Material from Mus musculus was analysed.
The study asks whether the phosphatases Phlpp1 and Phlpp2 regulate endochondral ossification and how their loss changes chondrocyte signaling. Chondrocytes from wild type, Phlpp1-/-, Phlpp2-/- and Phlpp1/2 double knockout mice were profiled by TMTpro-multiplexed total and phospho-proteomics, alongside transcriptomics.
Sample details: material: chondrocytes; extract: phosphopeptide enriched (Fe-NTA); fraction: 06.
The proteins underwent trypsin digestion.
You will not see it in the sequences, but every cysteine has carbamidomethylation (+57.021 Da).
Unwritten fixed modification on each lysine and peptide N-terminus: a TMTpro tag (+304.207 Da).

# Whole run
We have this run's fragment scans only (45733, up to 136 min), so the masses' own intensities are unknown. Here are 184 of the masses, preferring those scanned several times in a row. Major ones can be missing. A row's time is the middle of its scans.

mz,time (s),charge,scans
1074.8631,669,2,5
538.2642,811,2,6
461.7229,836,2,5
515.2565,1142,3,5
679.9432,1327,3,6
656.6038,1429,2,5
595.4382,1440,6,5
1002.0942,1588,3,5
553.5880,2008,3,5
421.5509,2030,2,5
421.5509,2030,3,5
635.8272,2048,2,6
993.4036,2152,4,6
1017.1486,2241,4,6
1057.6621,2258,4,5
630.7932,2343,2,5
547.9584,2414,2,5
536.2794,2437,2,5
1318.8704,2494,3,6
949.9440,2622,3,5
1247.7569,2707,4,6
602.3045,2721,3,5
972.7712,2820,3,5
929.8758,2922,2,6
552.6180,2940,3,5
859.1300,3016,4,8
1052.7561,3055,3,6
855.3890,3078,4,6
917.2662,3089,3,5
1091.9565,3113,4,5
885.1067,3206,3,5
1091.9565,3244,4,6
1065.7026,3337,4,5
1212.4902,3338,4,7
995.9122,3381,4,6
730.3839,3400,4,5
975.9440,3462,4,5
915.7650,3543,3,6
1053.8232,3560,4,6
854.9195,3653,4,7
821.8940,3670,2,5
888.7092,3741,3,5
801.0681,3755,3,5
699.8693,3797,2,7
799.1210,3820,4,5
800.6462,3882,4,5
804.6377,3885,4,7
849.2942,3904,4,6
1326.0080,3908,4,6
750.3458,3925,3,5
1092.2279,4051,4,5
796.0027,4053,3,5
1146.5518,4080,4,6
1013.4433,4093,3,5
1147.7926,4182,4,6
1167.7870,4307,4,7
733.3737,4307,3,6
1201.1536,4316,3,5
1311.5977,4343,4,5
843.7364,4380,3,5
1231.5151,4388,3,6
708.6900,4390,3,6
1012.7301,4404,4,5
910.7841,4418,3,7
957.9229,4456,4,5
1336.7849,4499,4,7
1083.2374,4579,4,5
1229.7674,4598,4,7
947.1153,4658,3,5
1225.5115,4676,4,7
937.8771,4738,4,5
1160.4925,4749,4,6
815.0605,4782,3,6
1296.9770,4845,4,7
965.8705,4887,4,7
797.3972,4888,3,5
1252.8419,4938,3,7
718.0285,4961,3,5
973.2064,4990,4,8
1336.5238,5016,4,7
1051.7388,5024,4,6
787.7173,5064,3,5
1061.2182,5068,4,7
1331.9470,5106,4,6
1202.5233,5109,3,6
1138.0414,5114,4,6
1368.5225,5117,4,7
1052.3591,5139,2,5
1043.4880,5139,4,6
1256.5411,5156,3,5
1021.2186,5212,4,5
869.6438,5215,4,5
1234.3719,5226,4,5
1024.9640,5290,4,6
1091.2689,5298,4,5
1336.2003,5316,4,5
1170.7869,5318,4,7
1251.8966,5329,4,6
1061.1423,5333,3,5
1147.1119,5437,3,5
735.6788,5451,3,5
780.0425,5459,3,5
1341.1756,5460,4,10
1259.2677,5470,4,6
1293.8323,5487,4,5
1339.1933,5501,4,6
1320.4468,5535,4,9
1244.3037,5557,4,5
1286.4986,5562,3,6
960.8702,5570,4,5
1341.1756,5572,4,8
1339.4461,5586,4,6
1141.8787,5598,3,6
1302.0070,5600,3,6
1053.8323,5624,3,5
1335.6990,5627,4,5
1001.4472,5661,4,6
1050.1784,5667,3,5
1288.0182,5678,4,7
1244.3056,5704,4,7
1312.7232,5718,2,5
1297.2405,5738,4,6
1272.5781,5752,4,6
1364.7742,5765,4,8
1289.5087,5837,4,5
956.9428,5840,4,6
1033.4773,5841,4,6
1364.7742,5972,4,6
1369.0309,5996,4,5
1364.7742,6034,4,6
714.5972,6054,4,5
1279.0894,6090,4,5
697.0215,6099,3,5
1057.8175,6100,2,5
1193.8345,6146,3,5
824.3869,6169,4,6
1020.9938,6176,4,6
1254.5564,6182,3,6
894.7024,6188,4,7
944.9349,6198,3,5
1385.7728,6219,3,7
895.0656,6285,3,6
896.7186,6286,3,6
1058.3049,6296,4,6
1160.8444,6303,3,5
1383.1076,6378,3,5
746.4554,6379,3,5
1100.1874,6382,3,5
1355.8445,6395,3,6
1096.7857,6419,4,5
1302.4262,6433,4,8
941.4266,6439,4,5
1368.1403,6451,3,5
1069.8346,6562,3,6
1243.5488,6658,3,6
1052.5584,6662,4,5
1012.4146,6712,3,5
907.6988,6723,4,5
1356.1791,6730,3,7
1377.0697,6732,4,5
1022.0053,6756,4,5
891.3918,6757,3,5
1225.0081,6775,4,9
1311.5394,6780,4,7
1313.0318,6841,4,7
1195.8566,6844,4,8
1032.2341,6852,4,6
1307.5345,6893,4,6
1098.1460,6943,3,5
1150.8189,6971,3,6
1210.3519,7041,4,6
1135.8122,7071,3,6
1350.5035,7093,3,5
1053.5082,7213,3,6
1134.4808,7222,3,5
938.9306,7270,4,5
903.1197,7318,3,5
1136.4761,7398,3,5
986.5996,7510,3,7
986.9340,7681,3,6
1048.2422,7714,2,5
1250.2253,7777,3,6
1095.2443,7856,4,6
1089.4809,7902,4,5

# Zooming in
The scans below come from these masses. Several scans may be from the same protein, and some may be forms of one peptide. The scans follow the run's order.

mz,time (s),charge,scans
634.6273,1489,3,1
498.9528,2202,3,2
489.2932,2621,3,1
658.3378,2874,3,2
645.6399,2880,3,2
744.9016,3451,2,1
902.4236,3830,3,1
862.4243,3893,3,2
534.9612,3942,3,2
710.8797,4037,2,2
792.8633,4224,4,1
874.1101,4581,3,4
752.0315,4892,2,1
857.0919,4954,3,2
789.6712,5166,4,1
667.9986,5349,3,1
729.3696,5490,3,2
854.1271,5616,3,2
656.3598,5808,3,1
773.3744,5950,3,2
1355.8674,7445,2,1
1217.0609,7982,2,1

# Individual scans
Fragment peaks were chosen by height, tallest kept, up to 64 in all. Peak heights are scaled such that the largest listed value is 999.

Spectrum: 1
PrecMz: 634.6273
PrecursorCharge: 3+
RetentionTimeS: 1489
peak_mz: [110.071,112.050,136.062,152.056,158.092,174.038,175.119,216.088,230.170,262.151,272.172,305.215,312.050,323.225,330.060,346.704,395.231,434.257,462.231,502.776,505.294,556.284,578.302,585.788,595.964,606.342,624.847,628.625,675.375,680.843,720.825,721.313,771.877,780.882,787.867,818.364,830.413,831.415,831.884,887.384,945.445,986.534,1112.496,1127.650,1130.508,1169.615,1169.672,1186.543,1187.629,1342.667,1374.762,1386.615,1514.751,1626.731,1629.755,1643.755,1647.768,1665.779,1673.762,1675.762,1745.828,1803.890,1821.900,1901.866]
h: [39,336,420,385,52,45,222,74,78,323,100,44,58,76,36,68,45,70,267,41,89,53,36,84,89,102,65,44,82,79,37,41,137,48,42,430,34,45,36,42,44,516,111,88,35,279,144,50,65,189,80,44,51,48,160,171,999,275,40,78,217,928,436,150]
What it could be: {"SGSRPQS[+79.9663]PSGDAESR": "99%"}
Source protein: Kelch repeat and BTB domain-containing protein 11 (Kbtbd11, Q8BNW9)
Fragment annotation: 986.534 b7-H3PO4, 818.364 y8, 262.151 y2, 462.231 y4, 175.119 y1, 1342.667 b11-H3PO4, 1901.866 prec, 771.877 b13-H3PO4^2+, 1112.496 y11-H3PO4, 675.375 b4-NH3, 346.704 b4^2+, 158.092 y1-NH3, 395.231 b5^2+, 628.625 prec-H2O^3+, 305.215 intact tag, 887.384 y9-H3PO4, 721.313 y7, 720.825 b11^2+

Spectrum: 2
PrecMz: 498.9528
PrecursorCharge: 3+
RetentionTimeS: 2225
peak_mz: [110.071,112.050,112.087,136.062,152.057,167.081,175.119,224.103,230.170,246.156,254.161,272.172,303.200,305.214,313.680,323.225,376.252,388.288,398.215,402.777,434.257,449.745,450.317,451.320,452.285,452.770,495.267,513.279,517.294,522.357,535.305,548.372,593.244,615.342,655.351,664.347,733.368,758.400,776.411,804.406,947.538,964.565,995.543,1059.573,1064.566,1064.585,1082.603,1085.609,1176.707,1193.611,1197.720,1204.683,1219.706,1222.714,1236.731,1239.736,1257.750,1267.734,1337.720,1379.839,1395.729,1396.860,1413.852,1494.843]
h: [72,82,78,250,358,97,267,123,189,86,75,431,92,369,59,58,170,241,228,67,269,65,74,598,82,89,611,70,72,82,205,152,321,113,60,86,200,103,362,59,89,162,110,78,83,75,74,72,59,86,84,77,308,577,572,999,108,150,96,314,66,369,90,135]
What it could be: none found

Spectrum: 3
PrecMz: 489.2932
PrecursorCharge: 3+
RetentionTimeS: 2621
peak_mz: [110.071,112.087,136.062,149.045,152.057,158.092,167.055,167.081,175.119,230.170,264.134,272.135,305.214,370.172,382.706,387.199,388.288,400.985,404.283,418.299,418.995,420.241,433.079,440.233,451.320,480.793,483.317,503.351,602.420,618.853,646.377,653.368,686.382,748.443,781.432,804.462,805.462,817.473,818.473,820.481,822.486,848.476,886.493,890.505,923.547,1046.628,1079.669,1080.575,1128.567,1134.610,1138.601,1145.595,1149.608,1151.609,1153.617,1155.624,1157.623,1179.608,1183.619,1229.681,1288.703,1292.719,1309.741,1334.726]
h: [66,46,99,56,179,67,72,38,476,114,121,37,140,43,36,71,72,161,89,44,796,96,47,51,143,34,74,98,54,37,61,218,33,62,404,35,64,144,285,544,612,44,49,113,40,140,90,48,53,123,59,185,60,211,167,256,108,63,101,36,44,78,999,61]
What it could be: {"DLKNPDR": "85%"}
Source protein: UDP-glucose 6-dehydrogenase (Ugdh, O70475)
Fragment annotation: 175.119 y1, 1046.628 y6, 305.214 intact tag, 420.241 b1, 1079.669 b4, 483.317 b3^2+, 387.199 y3, 158.092 y1-NH3, 646.377 b6^2+, 112.087 immonium R-NH3, 370.172 y3-NH3, 272.135 y2-H2O

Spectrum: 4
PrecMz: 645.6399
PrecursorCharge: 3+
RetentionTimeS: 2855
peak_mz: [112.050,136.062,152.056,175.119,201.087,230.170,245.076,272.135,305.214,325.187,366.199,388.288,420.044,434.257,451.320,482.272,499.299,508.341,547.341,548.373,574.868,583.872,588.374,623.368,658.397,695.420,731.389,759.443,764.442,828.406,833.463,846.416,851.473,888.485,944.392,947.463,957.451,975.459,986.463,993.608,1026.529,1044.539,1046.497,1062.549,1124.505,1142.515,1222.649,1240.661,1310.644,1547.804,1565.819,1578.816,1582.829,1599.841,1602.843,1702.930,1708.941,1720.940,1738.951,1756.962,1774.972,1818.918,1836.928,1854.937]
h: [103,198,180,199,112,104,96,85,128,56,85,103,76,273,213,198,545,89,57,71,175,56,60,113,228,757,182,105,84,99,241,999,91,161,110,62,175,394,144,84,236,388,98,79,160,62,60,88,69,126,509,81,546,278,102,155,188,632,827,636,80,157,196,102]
What it could be: {"RQS[+79.9663]TESS[+79.9663]PVPLNR": "65%", "RQST[+79.9663]ESS[+79.9663]PVPLNR": "25%", "RQS[+79.9663]TES[+79.9663]SPVPLNR": "5%"}
Source protein: Bromodomain adjacent to zinc finger domain protein 1A (Baz1a, O88379)
Fragment annotation (top candidate): 695.420 y6, 499.299 y4, 658.397 b3-H3PO4, 175.119 y1, 482.272 y4-NH3, 888.485 b5-H3PO4, 986.463 b5, 305.214 intact tag, 759.443 b4-H3PO4, 851.473 y8-H3PO4, 272.135 y2-NH3, 764.442 y7-H3PO4, 1142.515 b7-H3PO4, 325.187 internal PLN

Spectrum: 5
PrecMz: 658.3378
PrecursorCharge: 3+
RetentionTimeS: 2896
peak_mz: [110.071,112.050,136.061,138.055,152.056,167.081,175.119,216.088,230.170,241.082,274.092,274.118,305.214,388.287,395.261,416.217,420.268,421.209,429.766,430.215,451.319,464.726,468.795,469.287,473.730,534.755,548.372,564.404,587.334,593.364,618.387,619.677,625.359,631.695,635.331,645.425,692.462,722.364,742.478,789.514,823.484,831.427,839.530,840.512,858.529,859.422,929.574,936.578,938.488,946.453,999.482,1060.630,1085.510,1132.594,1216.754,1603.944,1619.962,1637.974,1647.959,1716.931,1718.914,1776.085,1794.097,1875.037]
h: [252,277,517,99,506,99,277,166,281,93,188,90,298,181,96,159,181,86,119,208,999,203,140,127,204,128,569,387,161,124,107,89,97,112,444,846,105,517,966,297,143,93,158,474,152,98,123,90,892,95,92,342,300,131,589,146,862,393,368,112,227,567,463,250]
What it could be: {"NTDSHSAS[+79.9663]PQLK": "99%"}
Source protein: DNA topoisomerase 2-binding protein 1 (Topbp1, Q6ZQF0)
Fragment annotation: 451.319 y1, 722.364 b4, 635.331 b3, 564.404 y2, 305.214 intact tag, 789.514 y4, 110.071 immonium H, 430.215 b5^2+, 473.730 b6^2+, 464.726 b6-H2O^2+, 858.529 y5-H3PO4, 929.574 y6-H3PO4, 692.462 y3, 859.422 b5, 395.261 y4^2+, 946.453 b6, 831.427 a5, 999.482 b7-H2O, 421.209 b5-H2O^2+

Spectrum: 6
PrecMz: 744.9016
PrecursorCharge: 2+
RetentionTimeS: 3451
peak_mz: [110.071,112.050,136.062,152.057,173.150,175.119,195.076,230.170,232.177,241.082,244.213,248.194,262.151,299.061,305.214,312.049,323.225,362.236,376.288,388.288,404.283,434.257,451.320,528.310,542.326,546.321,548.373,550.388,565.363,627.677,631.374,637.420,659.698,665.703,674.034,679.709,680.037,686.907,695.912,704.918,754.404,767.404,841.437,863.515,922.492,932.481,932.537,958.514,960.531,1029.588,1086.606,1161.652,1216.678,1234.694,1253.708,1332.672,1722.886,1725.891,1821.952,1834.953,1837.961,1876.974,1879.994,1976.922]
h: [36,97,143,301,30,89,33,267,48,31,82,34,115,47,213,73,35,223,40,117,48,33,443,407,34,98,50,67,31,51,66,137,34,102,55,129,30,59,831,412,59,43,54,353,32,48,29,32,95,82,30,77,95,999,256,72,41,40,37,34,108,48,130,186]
What it could be: {"GPS[+79.9663]PESVK": "99%"}
Source protein: Chromosome alignment-maintaining phosphoprotein 1 (Champ1, Q8K327)
Fragment annotation: 695.912 prec-H3PO4^2+, 451.320 y1, 528.310 b3-H3PO4, 863.515 y5, 362.236 b1, 305.214 intact tag, 637.420 y3, 1029.588 y7-H3PO4, 550.388 y2, 754.404 b5-H3PO4, 841.437 b6-H3PO4, 932.537 y6-H3PO4

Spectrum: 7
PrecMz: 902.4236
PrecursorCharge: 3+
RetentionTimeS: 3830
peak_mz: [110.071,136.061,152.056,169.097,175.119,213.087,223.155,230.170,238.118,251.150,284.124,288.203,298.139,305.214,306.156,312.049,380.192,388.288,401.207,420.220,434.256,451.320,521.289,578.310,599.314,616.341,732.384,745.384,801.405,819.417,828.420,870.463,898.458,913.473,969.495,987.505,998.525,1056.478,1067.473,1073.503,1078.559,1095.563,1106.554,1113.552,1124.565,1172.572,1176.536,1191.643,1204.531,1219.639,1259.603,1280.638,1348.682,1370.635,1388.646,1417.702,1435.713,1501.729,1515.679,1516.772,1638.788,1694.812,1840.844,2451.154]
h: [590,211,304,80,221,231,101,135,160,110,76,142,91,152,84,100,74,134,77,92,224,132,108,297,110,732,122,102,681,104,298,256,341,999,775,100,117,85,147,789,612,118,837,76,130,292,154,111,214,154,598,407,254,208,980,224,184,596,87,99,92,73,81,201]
What it could be: {"ESGPGS[+79.9663]PAHIESVCPAEPVSASR": "99%"}
Source protein: Histone-lysine N-methyltransferase 2A (Kmt2a, P55200)
Fragment annotation: 913.473 y9, 1388.646 y13, 1106.554 b9-H3PO4, 1073.503 y10, 969.495 b8-H3PO4, 616.341 y6, 801.405 b6-H3PO4, 1259.603 y12, 1501.729 y14, 110.071 immonium H, 898.458 b7-H3PO4, 578.310 b3, 1172.572 y11, 1348.682 b11-H3PO4, 434.256 b1, 175.119 y1, 1204.531 b9, 1370.635 y13-H2O, 1435.713 b12-H3PO4, 1219.639 b10-H3PO4, 1176.536 a9, 305.214 intact tag, 1067.473 b8, 732.384 b5, 599.314 y6-NH3, 251.150 internal HI, 521.289 b2, 745.384 y7, 223.155 internal HI-CO, 1638.788 y15, 420.220 y4, 298.139 internal PAE, 1515.679 b12-H2O, 1056.478 y10-NH3, 306.156 internal PAH, 169.097 internal PA, 380.192 internal HIE, 1694.812 b14-H3PO4

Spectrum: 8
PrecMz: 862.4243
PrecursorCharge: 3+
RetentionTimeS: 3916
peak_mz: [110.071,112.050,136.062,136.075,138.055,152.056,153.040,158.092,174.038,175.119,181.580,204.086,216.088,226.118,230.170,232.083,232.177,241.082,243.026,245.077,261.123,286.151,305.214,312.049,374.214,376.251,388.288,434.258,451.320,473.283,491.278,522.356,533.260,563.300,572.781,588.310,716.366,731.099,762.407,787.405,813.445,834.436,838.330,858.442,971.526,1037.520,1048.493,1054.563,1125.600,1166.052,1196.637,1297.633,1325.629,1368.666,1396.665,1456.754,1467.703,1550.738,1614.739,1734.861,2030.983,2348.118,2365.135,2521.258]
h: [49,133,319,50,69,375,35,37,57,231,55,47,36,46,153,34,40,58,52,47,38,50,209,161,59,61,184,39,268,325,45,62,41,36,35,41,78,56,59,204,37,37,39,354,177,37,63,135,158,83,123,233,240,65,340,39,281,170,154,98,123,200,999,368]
What it could be: {"ADRDESSPYAAM[+15.9949]LAAQDVAQR": "99%"}
Source protein: Small ribosomal subunit protein uS11 (Rps14, P62264)
Fragment annotation: 858.442 y8, 1396.665 b10, 473.283 y4, 1467.703 b11, 1325.629 b9, 1297.633 a9, 175.119 y1, 305.214 intact tag, 787.405 y7, 971.526 y9, 1550.738 b12-CH4SO, 1125.600 y11-CH4SO, 1614.739 b12, 1054.563 y10-CH4SO, 1196.637 y12-CH4SO, 2030.983 y19-CH4SO, 1734.861 b14-CH4SO, 716.366 y6, 1368.666 a10, 1048.493 b7-NH3, 376.251 b1, 762.407 b4, 374.214 y3, 286.151 y2-NH3, 136.075 immonium Y, 491.278 b2, 588.310 y5, 533.260 b7^2+, 1456.754 y14-CH4SO, 158.092 y1-NH3, 572.781 b8-H2O^2+

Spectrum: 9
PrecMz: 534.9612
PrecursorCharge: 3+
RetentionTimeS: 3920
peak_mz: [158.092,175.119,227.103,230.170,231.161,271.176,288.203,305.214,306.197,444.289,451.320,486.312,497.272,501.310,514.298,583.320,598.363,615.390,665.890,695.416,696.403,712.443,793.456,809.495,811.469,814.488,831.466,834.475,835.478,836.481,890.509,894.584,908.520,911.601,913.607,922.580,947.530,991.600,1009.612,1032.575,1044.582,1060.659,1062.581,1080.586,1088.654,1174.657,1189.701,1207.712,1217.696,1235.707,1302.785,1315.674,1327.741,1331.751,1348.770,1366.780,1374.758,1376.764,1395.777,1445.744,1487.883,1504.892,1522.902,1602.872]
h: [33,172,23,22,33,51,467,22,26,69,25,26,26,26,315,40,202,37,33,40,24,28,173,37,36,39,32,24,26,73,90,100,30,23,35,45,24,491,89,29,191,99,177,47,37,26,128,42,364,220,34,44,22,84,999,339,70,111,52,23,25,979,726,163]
What it could be: {"RPGPPLS[+79.9663]PEIR": "99%"}
Source protein: Chromosome alignment-maintaining phosphoprotein 1 (Champ1, Q8K327)
Fragment annotation: 991.600 b7-H3PO4, 288.203 y2, 1217.696 b9-H3PO4, 514.298 y4, 598.363 b3-NH3, 1044.582 y10-H3PO4, 793.456 y7-H3PO4, 175.119 y1, 1602.872 prec, 894.584 a6, 890.509 y8-H3PO4, 271.176 y2-NH3, 922.580 b6, 1315.674 b9, 695.416 b4-NH3, 583.320 y5-H3PO4, 615.390 b3, 809.495 b5, 1088.654 b8-H3PO4, 665.890 b10-H3PO4^2+, 231.161 b1^2+, 158.092 y1-NH3, 712.443 b4, 497.272 y4-NH3, 947.530 y9-H3PO4, 696.403 y6-H3PO4, 305.214 intact tag

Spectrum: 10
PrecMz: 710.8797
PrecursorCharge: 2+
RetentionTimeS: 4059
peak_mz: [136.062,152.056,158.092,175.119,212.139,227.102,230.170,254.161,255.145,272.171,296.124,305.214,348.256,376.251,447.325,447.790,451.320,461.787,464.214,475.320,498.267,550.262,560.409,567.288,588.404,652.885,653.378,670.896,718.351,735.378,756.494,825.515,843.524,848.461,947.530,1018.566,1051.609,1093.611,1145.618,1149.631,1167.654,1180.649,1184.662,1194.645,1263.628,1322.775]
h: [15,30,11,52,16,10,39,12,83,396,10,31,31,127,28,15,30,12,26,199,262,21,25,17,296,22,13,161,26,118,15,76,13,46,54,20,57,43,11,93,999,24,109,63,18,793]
What it could be: {"AVLPAS[+79.9663]PEPR": "99%"}
Source protein: Chromosome alignment-maintaining phosphoprotein 1 (Champ1, Q8K327)
Fragment annotation: 272.171 y2, 588.404 b3, 498.267 y4, 475.320 b2, 376.251 b1, 735.378 y7-H3PO4, 255.145 y2-NH3, 825.515 b6-H3PO4, 1051.609 b8-H3PO4, 947.530 y9-H3PO4, 175.119 y1, 848.461 y8-H3PO4, 348.256 a1, 305.214 intact tag, 447.325 a2, 560.409 a3, 567.288 y5-H3PO4, 756.494 b5, 254.161 y2-H2O, 158.092 y1-NH3, 227.102 internal PE

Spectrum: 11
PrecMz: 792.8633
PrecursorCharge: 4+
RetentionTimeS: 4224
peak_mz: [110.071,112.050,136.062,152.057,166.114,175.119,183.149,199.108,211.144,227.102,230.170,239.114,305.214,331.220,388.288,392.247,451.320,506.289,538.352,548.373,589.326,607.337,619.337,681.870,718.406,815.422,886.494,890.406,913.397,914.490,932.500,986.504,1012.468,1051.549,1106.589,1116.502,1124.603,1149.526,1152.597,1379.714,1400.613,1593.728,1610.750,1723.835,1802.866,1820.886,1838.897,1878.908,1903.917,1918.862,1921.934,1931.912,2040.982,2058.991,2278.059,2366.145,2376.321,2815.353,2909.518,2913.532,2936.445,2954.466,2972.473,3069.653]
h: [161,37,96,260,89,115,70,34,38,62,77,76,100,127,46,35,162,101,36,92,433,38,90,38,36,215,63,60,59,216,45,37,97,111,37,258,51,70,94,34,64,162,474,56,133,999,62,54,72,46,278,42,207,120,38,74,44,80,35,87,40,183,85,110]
What it could be: {"SNT[+79.9663]PEVHTPLPISQS[+79.9663]PENESNDRR": "80%", "SNT[+79.9663]PEVHTPLPIS[+79.9663]QSPENESNDRR": "15%"}
Source protein: Histone-lysine N-methyltransferase 2A (Kmt2a, P55200)
Fragment annotation (top candidate): 1820.886 y16-H3PO4, 1610.750 y14-H3PO4, 589.326 b3-H3PO4, 1921.934 y17-H3PO4, 1116.502 y9, 914.490 b6-H3PO4, 815.422 b5-H3PO4, 110.071 immonium H, 331.220 y2, 2058.991 y18-H3PO4, 175.119 y1, 1051.549 b7-H3PO4, 506.289 b2, 305.214 intact tag, 1012.468 b6, 1152.597 b8-H3PO4, 166.114 y2^2+, 239.114 internal HT, 183.149 internal PL-CO, 1149.526 b7, 1400.613 y12-H3PO4, 227.102 internal PE, 890.406 y7, 913.397 b5, 1723.835 y15-H3PO4, 1918.862 y16, 681.870 b10-H3PO4^2+, 211.144 internal PL, 392.247 b1, 199.108 internal TP

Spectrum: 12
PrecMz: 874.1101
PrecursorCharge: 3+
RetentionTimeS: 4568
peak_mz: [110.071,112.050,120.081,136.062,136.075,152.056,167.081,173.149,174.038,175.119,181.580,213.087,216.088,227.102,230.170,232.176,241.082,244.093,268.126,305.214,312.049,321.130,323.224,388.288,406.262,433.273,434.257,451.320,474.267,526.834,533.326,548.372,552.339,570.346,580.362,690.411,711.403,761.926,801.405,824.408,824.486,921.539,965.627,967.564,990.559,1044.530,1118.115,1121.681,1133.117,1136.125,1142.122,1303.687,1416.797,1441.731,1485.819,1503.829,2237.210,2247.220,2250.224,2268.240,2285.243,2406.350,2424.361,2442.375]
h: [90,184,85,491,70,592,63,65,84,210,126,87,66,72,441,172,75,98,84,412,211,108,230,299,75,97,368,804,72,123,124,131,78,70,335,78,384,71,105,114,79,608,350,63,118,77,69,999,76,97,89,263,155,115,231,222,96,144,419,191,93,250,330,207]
What it could be: {"EVKSS[+79.9663]PSES[+79.9663]PLMEK": "75%", "EVKSSPS[+79.9663]ES[+79.9663]PLMEK": "10%", "EVKSS[+79.9663]PS[+79.9663]ESPLMEK": "10%"}
Source protein: Sodium-dependent phosphate transporter 1 (Slc20a1, Q61609)
Fragment annotation (top candidate): 1121.681 b5-H3PO4, 451.320 y1, 921.539 y5, 305.214 intact tag, 711.403 y3, 434.257 b1, 965.627 b3, 580.362 y2, 1303.687 y9-H3PO4, 533.326 b2, 526.834 b4^2+, 990.559 y6-H3PO4, 801.405 b9-H3PO4^2+, 824.486 y4, 406.262 a1

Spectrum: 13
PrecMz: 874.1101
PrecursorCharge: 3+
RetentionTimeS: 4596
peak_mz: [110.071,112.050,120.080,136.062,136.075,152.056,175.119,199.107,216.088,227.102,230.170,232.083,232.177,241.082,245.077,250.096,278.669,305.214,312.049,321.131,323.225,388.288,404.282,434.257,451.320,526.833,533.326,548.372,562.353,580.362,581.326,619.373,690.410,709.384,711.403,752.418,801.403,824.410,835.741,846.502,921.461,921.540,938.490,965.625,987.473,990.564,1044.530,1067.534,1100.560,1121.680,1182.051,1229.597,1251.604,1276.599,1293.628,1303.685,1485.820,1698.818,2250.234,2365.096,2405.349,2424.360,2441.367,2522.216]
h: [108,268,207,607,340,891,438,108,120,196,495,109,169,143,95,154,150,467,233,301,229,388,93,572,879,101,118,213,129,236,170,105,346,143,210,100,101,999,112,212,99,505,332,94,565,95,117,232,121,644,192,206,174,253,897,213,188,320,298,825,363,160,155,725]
What it could be: {"EVKSS[+79.9663]PSES[+79.9663]PLMEK": "85%", "EVKSS[+79.9663]PS[+79.9663]ESPLMEK": "10%"}
Source protein: Sodium-dependent phosphate transporter 1 (Slc20a1, Q61609)
Fragment annotation (top candidate): 451.320 y1, 1121.680 b5-H3PO4, 434.257 b1, 921.540 y5, 305.214 intact tag, 580.362 y2, 1303.685 y9-H3PO4, 711.403 y3, 562.353 y2-H2O, 533.326 b2, 526.833 b4^2+, 801.403 b9-H3PO4^2+, 990.564 y6-H3PO4, 965.625 b3

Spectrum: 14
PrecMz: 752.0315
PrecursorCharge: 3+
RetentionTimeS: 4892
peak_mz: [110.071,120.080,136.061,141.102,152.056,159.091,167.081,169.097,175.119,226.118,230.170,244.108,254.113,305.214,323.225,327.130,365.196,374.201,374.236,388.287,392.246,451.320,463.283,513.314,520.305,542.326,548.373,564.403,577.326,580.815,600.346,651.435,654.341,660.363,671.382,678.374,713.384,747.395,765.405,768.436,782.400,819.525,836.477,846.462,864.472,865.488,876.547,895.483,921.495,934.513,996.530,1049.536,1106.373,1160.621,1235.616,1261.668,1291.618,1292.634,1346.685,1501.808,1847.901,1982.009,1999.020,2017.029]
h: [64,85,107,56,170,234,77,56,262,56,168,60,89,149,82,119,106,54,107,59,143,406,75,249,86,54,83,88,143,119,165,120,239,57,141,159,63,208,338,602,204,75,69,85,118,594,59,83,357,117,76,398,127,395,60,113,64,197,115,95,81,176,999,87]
What it could be: {"SAGGTSVGWDS[+79.9663]PPASPLQR": "99%"}
Source protein: Alpha-1-syntrophin (Snta1, Q61234)
Fragment annotation: 768.436 y7, 865.488 y8, 1049.536 y10-H3PO4, 921.495 b8, 765.405 b6, 175.119 y1, 513.314 y4, 159.091 immonium W, 747.395 b6-H2O, 1292.634 y12-H3PO4, 1982.009 b18-H3PO4, 600.346 y5, 678.374 b5, 305.214 intact tag, 392.246 b1, 577.326 b4, 671.382 y6, 864.472 b7, 934.513 y9-H3PO4, 520.305 b3, 846.462 b7-H2O, 463.283 b2, 836.477 a7, 1291.618 b11-H3PO4, 1235.616 y11-H3PO4, 244.108 internal GW, 660.363 b5-H2O, 169.097 internal PA, 141.102 internal PA-CO

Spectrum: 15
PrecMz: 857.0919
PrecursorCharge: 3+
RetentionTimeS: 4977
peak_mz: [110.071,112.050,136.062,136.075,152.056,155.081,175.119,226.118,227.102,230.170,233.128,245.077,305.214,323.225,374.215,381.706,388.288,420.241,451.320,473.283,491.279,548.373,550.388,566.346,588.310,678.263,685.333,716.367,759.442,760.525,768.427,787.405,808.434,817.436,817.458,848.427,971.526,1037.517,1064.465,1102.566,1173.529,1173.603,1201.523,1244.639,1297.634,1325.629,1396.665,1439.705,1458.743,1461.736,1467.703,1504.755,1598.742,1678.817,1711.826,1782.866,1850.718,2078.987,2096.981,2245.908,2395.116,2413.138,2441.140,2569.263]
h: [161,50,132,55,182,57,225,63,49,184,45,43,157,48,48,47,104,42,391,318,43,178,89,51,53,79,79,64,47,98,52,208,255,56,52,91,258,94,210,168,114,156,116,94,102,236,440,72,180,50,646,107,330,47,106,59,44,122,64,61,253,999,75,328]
Relative to scan 8, this peptide measures about 16.00 Da lighter. Recurring here: that scan's b11, y1, y3, y4, y5, y6, y7 and y9. Shifted by that mass: that scan's b12 to 1598.742.
What it could be: {"ADRDESSPYAAMLAAQDVAQR": "99%"}
Source protein: Small ribosomal subunit protein uS11 (Rps14, P62264)
Fragment annotation: 1467.703 b11, 1396.665 b10, 1598.742 b12, 2569.263 prec, 473.283 y4, 971.526 y9, 1325.629 b9, 175.119 y1, 787.405 y7, 1102.566 y10, 305.214 intact tag, 1173.603 y11, 2078.987 y19, 1504.755 y14, 1711.826 b13, 1297.634 a9, 1244.639 y12, 1439.705 a11, 716.367 y6, 2096.981 b17, 1782.866 b14, 136.075 immonium Y, 588.310 y5, 374.215 y3, 381.706 b4^2+, 1678.817 y16, 491.279 b2, 245.077 internal DE

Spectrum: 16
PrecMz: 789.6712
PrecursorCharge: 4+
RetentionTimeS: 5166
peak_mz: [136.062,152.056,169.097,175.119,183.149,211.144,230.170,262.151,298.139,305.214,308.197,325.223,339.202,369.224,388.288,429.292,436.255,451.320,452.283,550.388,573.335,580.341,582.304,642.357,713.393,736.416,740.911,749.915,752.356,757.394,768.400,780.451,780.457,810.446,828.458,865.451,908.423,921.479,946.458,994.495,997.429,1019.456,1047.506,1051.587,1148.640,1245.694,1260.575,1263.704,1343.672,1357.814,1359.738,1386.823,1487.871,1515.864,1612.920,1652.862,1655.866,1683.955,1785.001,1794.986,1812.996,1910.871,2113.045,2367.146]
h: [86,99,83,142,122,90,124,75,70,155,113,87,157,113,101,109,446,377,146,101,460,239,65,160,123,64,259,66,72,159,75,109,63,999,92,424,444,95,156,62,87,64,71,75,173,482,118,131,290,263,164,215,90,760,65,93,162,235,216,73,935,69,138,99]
What it could be: {"FQVTSSKEPAEPPLQPAS[+79.9663]PTLSR": "99%"}
Source protein: Serine/threonine-protein kinase WNK4 (Wnk4, Q80UE6)
Fragment annotation: 810.446 y8-H3PO4, 1812.996 b11, 1515.864 b8, 1245.694 y12-H3PO4, 573.335 y5, 436.255 internal PPLQ, 908.423 y8, 1343.672 y12, 580.341 b2, 1683.955 b10, 1785.001 a11, 1386.823 b7, 1148.640 y11-H3PO4, 642.357 y6-H3PO4, 339.202 internal PLQ, 305.214 intact tag, 452.283 b1, 175.119 y1, 713.393 y7-H3PO4, 183.149 internal PL-CO, 308.197 internal PPL, 211.144 internal PL, 1487.871 a8, 169.097 internal PA, 262.151 y2, 1051.587 y10-H3PO4, 1794.986 b11-H2O, 298.139 internal EPA, 1612.920 b9, 736.416 internal SSKE, 1019.456 y9-NH3, 780.457 b4

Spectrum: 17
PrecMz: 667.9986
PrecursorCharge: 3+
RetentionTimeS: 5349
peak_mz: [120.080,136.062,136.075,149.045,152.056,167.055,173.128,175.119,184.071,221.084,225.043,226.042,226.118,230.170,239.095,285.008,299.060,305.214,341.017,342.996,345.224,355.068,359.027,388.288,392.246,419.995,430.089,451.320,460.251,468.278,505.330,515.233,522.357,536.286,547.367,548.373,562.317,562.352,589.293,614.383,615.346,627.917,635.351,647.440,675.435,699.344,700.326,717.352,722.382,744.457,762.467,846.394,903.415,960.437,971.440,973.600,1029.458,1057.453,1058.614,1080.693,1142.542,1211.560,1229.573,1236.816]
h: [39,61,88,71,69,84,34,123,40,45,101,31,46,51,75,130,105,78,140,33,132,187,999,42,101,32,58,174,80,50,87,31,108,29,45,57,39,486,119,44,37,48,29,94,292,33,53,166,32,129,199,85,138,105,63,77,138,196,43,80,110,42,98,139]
What it could be: {"SLGLSLS[+79.9663]GGEQEDAVR": "99%"}
Source protein: N-acetyl-D-glucosamine kinase (Nagk, Q9QZ08)
Fragment annotation: 562.352 b3, 675.435 b4, 762.467 b5, 717.352 y6, 1029.458 y10-H3PO4, 903.415 y8, 345.224 y3, 744.457 b5-H2O, 175.119 y1, 589.293 y5, 1142.542 y11-H3PO4, 960.437 y9, 392.246 b1, 1229.573 y12-H3PO4, 647.440 a4, 505.330 b2, 846.394 y7, 460.251 y4, 305.214 intact tag, 700.326 y6-NH3, 1058.614 b9-H3PO4, 699.344 y6-H2O, 515.233 y10-H3PO4^2+

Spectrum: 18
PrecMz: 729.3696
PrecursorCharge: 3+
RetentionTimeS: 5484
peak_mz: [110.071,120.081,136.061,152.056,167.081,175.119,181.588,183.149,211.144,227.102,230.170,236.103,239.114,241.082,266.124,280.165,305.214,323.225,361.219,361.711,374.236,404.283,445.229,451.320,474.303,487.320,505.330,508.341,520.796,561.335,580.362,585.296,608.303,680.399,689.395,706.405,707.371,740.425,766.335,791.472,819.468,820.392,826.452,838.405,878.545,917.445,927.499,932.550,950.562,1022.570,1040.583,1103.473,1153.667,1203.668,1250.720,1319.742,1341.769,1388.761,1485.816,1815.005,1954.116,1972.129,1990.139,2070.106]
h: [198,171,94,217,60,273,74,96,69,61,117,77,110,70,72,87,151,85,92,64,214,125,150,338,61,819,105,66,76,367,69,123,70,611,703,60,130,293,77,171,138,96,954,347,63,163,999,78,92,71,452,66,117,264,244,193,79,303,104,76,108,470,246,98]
What it could be: {"S[+79.9663]LPSS[+79.9663]PLLTHQSISVR": "85%", "S[+79.9663]LPS[+79.9663]SPLLTHQSISVR": "5%", "SLPS[+79.9663]S[+79.9663]PLLTHQSISVR": "5%"}
Source protein: Tetratricopeptide repeat, ankyrin repeat and coiled-coil containing 2 (Tanc2, A0A140LJD2)
Fragment annotation (top candidate): 927.499 y8, 826.452 y7, 487.320 b2-H3PO4, 689.395 y6, 1040.583 y9, 561.335 y5, 838.405 b5-H3PO4, 175.119 y1, 1250.720 y11, 110.071 immonium H, 1319.742 y12-H3PO4, 305.214 intact tag, 585.296 b2, 1153.667 y10, 239.114 internal TH, 183.149 internal LP-CO, 361.219 y3, 520.796 y9^2+, 266.124 internal HQ, 1022.570 y9-H2O, 211.144 internal LP, 474.303 y4

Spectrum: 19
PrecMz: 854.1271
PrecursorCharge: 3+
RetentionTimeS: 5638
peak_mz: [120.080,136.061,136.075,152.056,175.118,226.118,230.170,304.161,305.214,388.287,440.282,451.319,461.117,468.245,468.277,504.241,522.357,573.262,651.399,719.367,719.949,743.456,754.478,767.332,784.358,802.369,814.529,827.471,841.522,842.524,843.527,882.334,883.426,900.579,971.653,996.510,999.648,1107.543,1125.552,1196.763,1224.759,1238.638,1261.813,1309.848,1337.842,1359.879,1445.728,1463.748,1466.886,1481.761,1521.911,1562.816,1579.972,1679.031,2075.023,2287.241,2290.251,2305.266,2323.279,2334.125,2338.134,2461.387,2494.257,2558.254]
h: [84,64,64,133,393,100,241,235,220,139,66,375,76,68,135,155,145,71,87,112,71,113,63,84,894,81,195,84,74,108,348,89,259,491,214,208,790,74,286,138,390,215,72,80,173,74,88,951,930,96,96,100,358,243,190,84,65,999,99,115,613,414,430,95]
What it could be: {"YKVPQLEIVPNS[+79.9663]AEER": "99%"}
Source protein: Alpha-S1-casein (CSN1S1, P02662, Bos taurus), a common contaminant
Fragment annotation: 1463.748 y13-H3PO4, 1466.886 b7, 784.358 y7-H3PO4, 999.648 b3, 900.579 b2, 175.118 y1, 1224.759 b5, 1579.972 b8, 1125.552 y10-H3PO4, 883.426 y8-H3PO4, 1679.031 b9, 304.161 y2, 305.214 intact tag, 1238.638 y11-H3PO4, 971.653 a3, 996.510 y9-H3PO4, 1337.842 b6, 504.241 y4, 1196.763 a5, 468.277 b1, 1562.816 y14-H3PO4, 226.118 internal PQ, 882.334 y7, 1309.848 a6, 573.262 y5-H3PO4, 468.245 internal PQLE, 440.282 a1, 136.075 immonium Y

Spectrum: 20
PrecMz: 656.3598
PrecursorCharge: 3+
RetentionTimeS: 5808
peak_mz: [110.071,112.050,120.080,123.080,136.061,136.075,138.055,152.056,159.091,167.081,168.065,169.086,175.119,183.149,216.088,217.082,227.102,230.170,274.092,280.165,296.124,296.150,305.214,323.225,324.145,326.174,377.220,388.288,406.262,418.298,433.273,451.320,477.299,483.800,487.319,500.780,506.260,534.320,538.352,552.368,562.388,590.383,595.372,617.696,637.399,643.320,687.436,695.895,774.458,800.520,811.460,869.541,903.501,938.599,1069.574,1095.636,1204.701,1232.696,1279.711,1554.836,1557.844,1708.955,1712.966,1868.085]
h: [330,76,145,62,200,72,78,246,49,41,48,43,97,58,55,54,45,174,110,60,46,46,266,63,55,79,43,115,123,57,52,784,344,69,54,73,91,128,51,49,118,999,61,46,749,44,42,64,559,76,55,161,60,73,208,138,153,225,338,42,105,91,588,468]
What it could be: {"TALPLS[+79.9663]PEHWK": "99%"}
Source protein: Chromosome alignment-maintaining phosphoprotein 1 (Champ1, Q8K327)
Fragment annotation: 590.383 b3, 451.320 y1, 637.399 y2, 774.458 y3, 477.299 b2, 1279.711 y8-H3PO4, 110.071 immonium H, 305.214 intact tag, 1232.696 b9-H3PO4, 1069.574 y6-H3PO4, 869.541 b6-H3PO4, 1095.636 b8-H3PO4, 406.262 b1, 562.388 a3, 800.520 b5, 500.780 y5^2+, 903.501 y4, 324.145 internal HW, 159.091 immonium W, 296.150 internal HW-CO, 227.102 internal PE, 687.436 b4

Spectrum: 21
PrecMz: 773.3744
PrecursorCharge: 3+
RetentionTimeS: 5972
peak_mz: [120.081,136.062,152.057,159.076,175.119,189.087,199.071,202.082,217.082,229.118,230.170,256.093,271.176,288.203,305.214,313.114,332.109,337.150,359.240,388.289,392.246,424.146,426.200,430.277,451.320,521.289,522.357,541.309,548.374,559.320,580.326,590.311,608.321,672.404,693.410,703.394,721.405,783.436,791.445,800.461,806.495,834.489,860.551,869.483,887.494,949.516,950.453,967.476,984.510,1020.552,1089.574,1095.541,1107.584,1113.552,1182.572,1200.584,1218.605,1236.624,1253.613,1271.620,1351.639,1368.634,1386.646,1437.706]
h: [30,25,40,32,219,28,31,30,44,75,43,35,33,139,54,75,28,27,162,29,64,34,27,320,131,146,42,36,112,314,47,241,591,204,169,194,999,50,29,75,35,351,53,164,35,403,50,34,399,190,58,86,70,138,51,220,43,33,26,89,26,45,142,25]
What it could be: {"SESLIDASEDS[+79.9663]QLEAAIR": "99%"}
Source protein: UBX domain-containing protein 7 (Ubxn7, Q6P5G6)
Fragment annotation: 721.405 b4, 608.321 b3, 949.516 b6, 984.510 y9-H3PO4, 834.489 b5, 430.277 y4, 559.320 y5, 590.311 b3-H2O, 1200.584 y11-H3PO4, 175.119 y1, 672.404 y6, 703.394 b4-H2O, 1020.552 b7, 693.410 a4, 869.483 y8-H3PO4, 359.240 y3, 521.289 b2, 1386.646 y13-H3PO4, 288.203 y2, 1113.552 y10-H3PO4, 1271.620 y12-H3PO4, 800.461 y7, 229.118 internal ID, 1107.584 b8, 392.246 b1, 1089.574 b8-H2O, 305.214 intact tag, 783.436 y7-NH3, 580.326 a3, 217.082 internal ES, 541.309 y5-H2O, 806.495 a5, 1236.624 b9, 271.176 y2-NH3, 159.076 internal AS, 199.071 internal ES-H2O, 332.109 internal SED, 189.087 internal ES-CO

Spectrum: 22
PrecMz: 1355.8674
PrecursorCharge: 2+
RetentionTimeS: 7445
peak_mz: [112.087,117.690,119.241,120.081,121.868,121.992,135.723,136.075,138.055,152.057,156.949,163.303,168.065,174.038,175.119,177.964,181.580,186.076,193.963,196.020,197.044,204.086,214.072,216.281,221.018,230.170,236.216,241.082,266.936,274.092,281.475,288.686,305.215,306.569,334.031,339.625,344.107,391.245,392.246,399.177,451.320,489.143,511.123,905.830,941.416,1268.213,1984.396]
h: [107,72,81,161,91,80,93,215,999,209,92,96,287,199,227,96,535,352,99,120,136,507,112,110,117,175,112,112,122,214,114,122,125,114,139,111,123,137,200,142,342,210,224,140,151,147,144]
What it could be: unassigned

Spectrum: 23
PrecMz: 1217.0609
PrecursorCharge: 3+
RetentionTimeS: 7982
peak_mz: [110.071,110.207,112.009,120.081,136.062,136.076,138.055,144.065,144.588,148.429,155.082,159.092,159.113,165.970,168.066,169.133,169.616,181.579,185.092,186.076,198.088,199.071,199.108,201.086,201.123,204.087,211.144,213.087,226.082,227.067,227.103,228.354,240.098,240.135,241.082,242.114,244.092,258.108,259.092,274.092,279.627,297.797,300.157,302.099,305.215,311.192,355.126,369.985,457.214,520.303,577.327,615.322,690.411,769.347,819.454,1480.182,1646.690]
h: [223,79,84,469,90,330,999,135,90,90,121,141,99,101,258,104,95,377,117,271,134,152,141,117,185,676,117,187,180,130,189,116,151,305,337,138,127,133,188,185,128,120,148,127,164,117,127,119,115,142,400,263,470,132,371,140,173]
What it could be: unidentified

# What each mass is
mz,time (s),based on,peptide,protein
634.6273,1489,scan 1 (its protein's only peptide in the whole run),SGSRPQS[+79.9663]PSGDAESR,Kbtbd11 (rests on one peptide)
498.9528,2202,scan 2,no label,-
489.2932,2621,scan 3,DLKNPDR,Ugdh
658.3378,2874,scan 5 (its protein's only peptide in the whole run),NTDSHSAS[+79.9663]PQLK,Topbp1 (rests on one peptide)
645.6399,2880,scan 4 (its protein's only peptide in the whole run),RQS[+79.9663]TESS[+79.9663]PVPLNR (site uncertain),Baz1a (rests on one peptide)
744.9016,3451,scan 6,GPS[+79.9663]PESVK,Champ1
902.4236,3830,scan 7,ESGPGS[+79.9663]PAHIESVCPAEPVSASR,Kmt2a
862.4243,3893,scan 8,ADRDESSPYAAM[+15.9949]LAAQDVAQR,Rps14
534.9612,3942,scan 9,RPGPPLS[+79.9663]PEIR,Champ1
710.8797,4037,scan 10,AVLPAS[+79.9663]PEPR,Champ1
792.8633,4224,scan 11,SNT[+79.9663]PEVHTPLPISQS[+79.9663]PENESNDRR (site uncertain),Kmt2a
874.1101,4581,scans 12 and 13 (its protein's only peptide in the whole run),EVKSS[+79.9663]PSES[+79.9663]PLMEK (site uncertain),Slc20a1 (rests on one peptide)
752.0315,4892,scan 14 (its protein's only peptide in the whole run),SAGGTSVGWDS[+79.9663]PPASPLQR,Snta1 (rests on one peptide)
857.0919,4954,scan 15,ADRDESSPYAAMLAAQDVAQR,Rps14
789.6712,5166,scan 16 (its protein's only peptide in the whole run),FQVTSSKEPAEPPLQPAS[+79.9663]PTLSR,Wnk4 (rests on one peptide)
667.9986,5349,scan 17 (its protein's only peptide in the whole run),SLGLSLS[+79.9663]GGEQEDAVR,Nagk (rests on one peptide)
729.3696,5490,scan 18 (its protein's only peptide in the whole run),S[+79.9663]LPSS[+79.9663]PLLTHQSISVR (site uncertain),Tanc2 (rests on one peptide)
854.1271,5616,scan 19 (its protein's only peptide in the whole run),YKVPQLEIVPNS[+79.9663]AEER,"CSN1S1 of Bos taurus, a contaminant (rests on one peptide)"
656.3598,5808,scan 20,TALPLS[+79.9663]PEHWK,Champ1
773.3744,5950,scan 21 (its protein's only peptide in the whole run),SESLIDASEDS[+79.9663]QLEAAIR,Ubxn7 (rests on one peptide)
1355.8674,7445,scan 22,no label,-
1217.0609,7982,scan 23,no label,-

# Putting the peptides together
- Scans 6, 9, 10 and 20: 4 peptides of Chromosome alignment-maintaining phosphoprotein 1 (Champ1, Q8K327). These scans cover residues 202-209, 389-399, 410-420 and 527-536 of its 802 residues.
- Scans 7 and 11: 2 peptides of Histone-lysine N-methyltransferase 2A (Kmt2a, P55200). These scans cover residues 502-525 and 2537-2559 of its 3966 residues.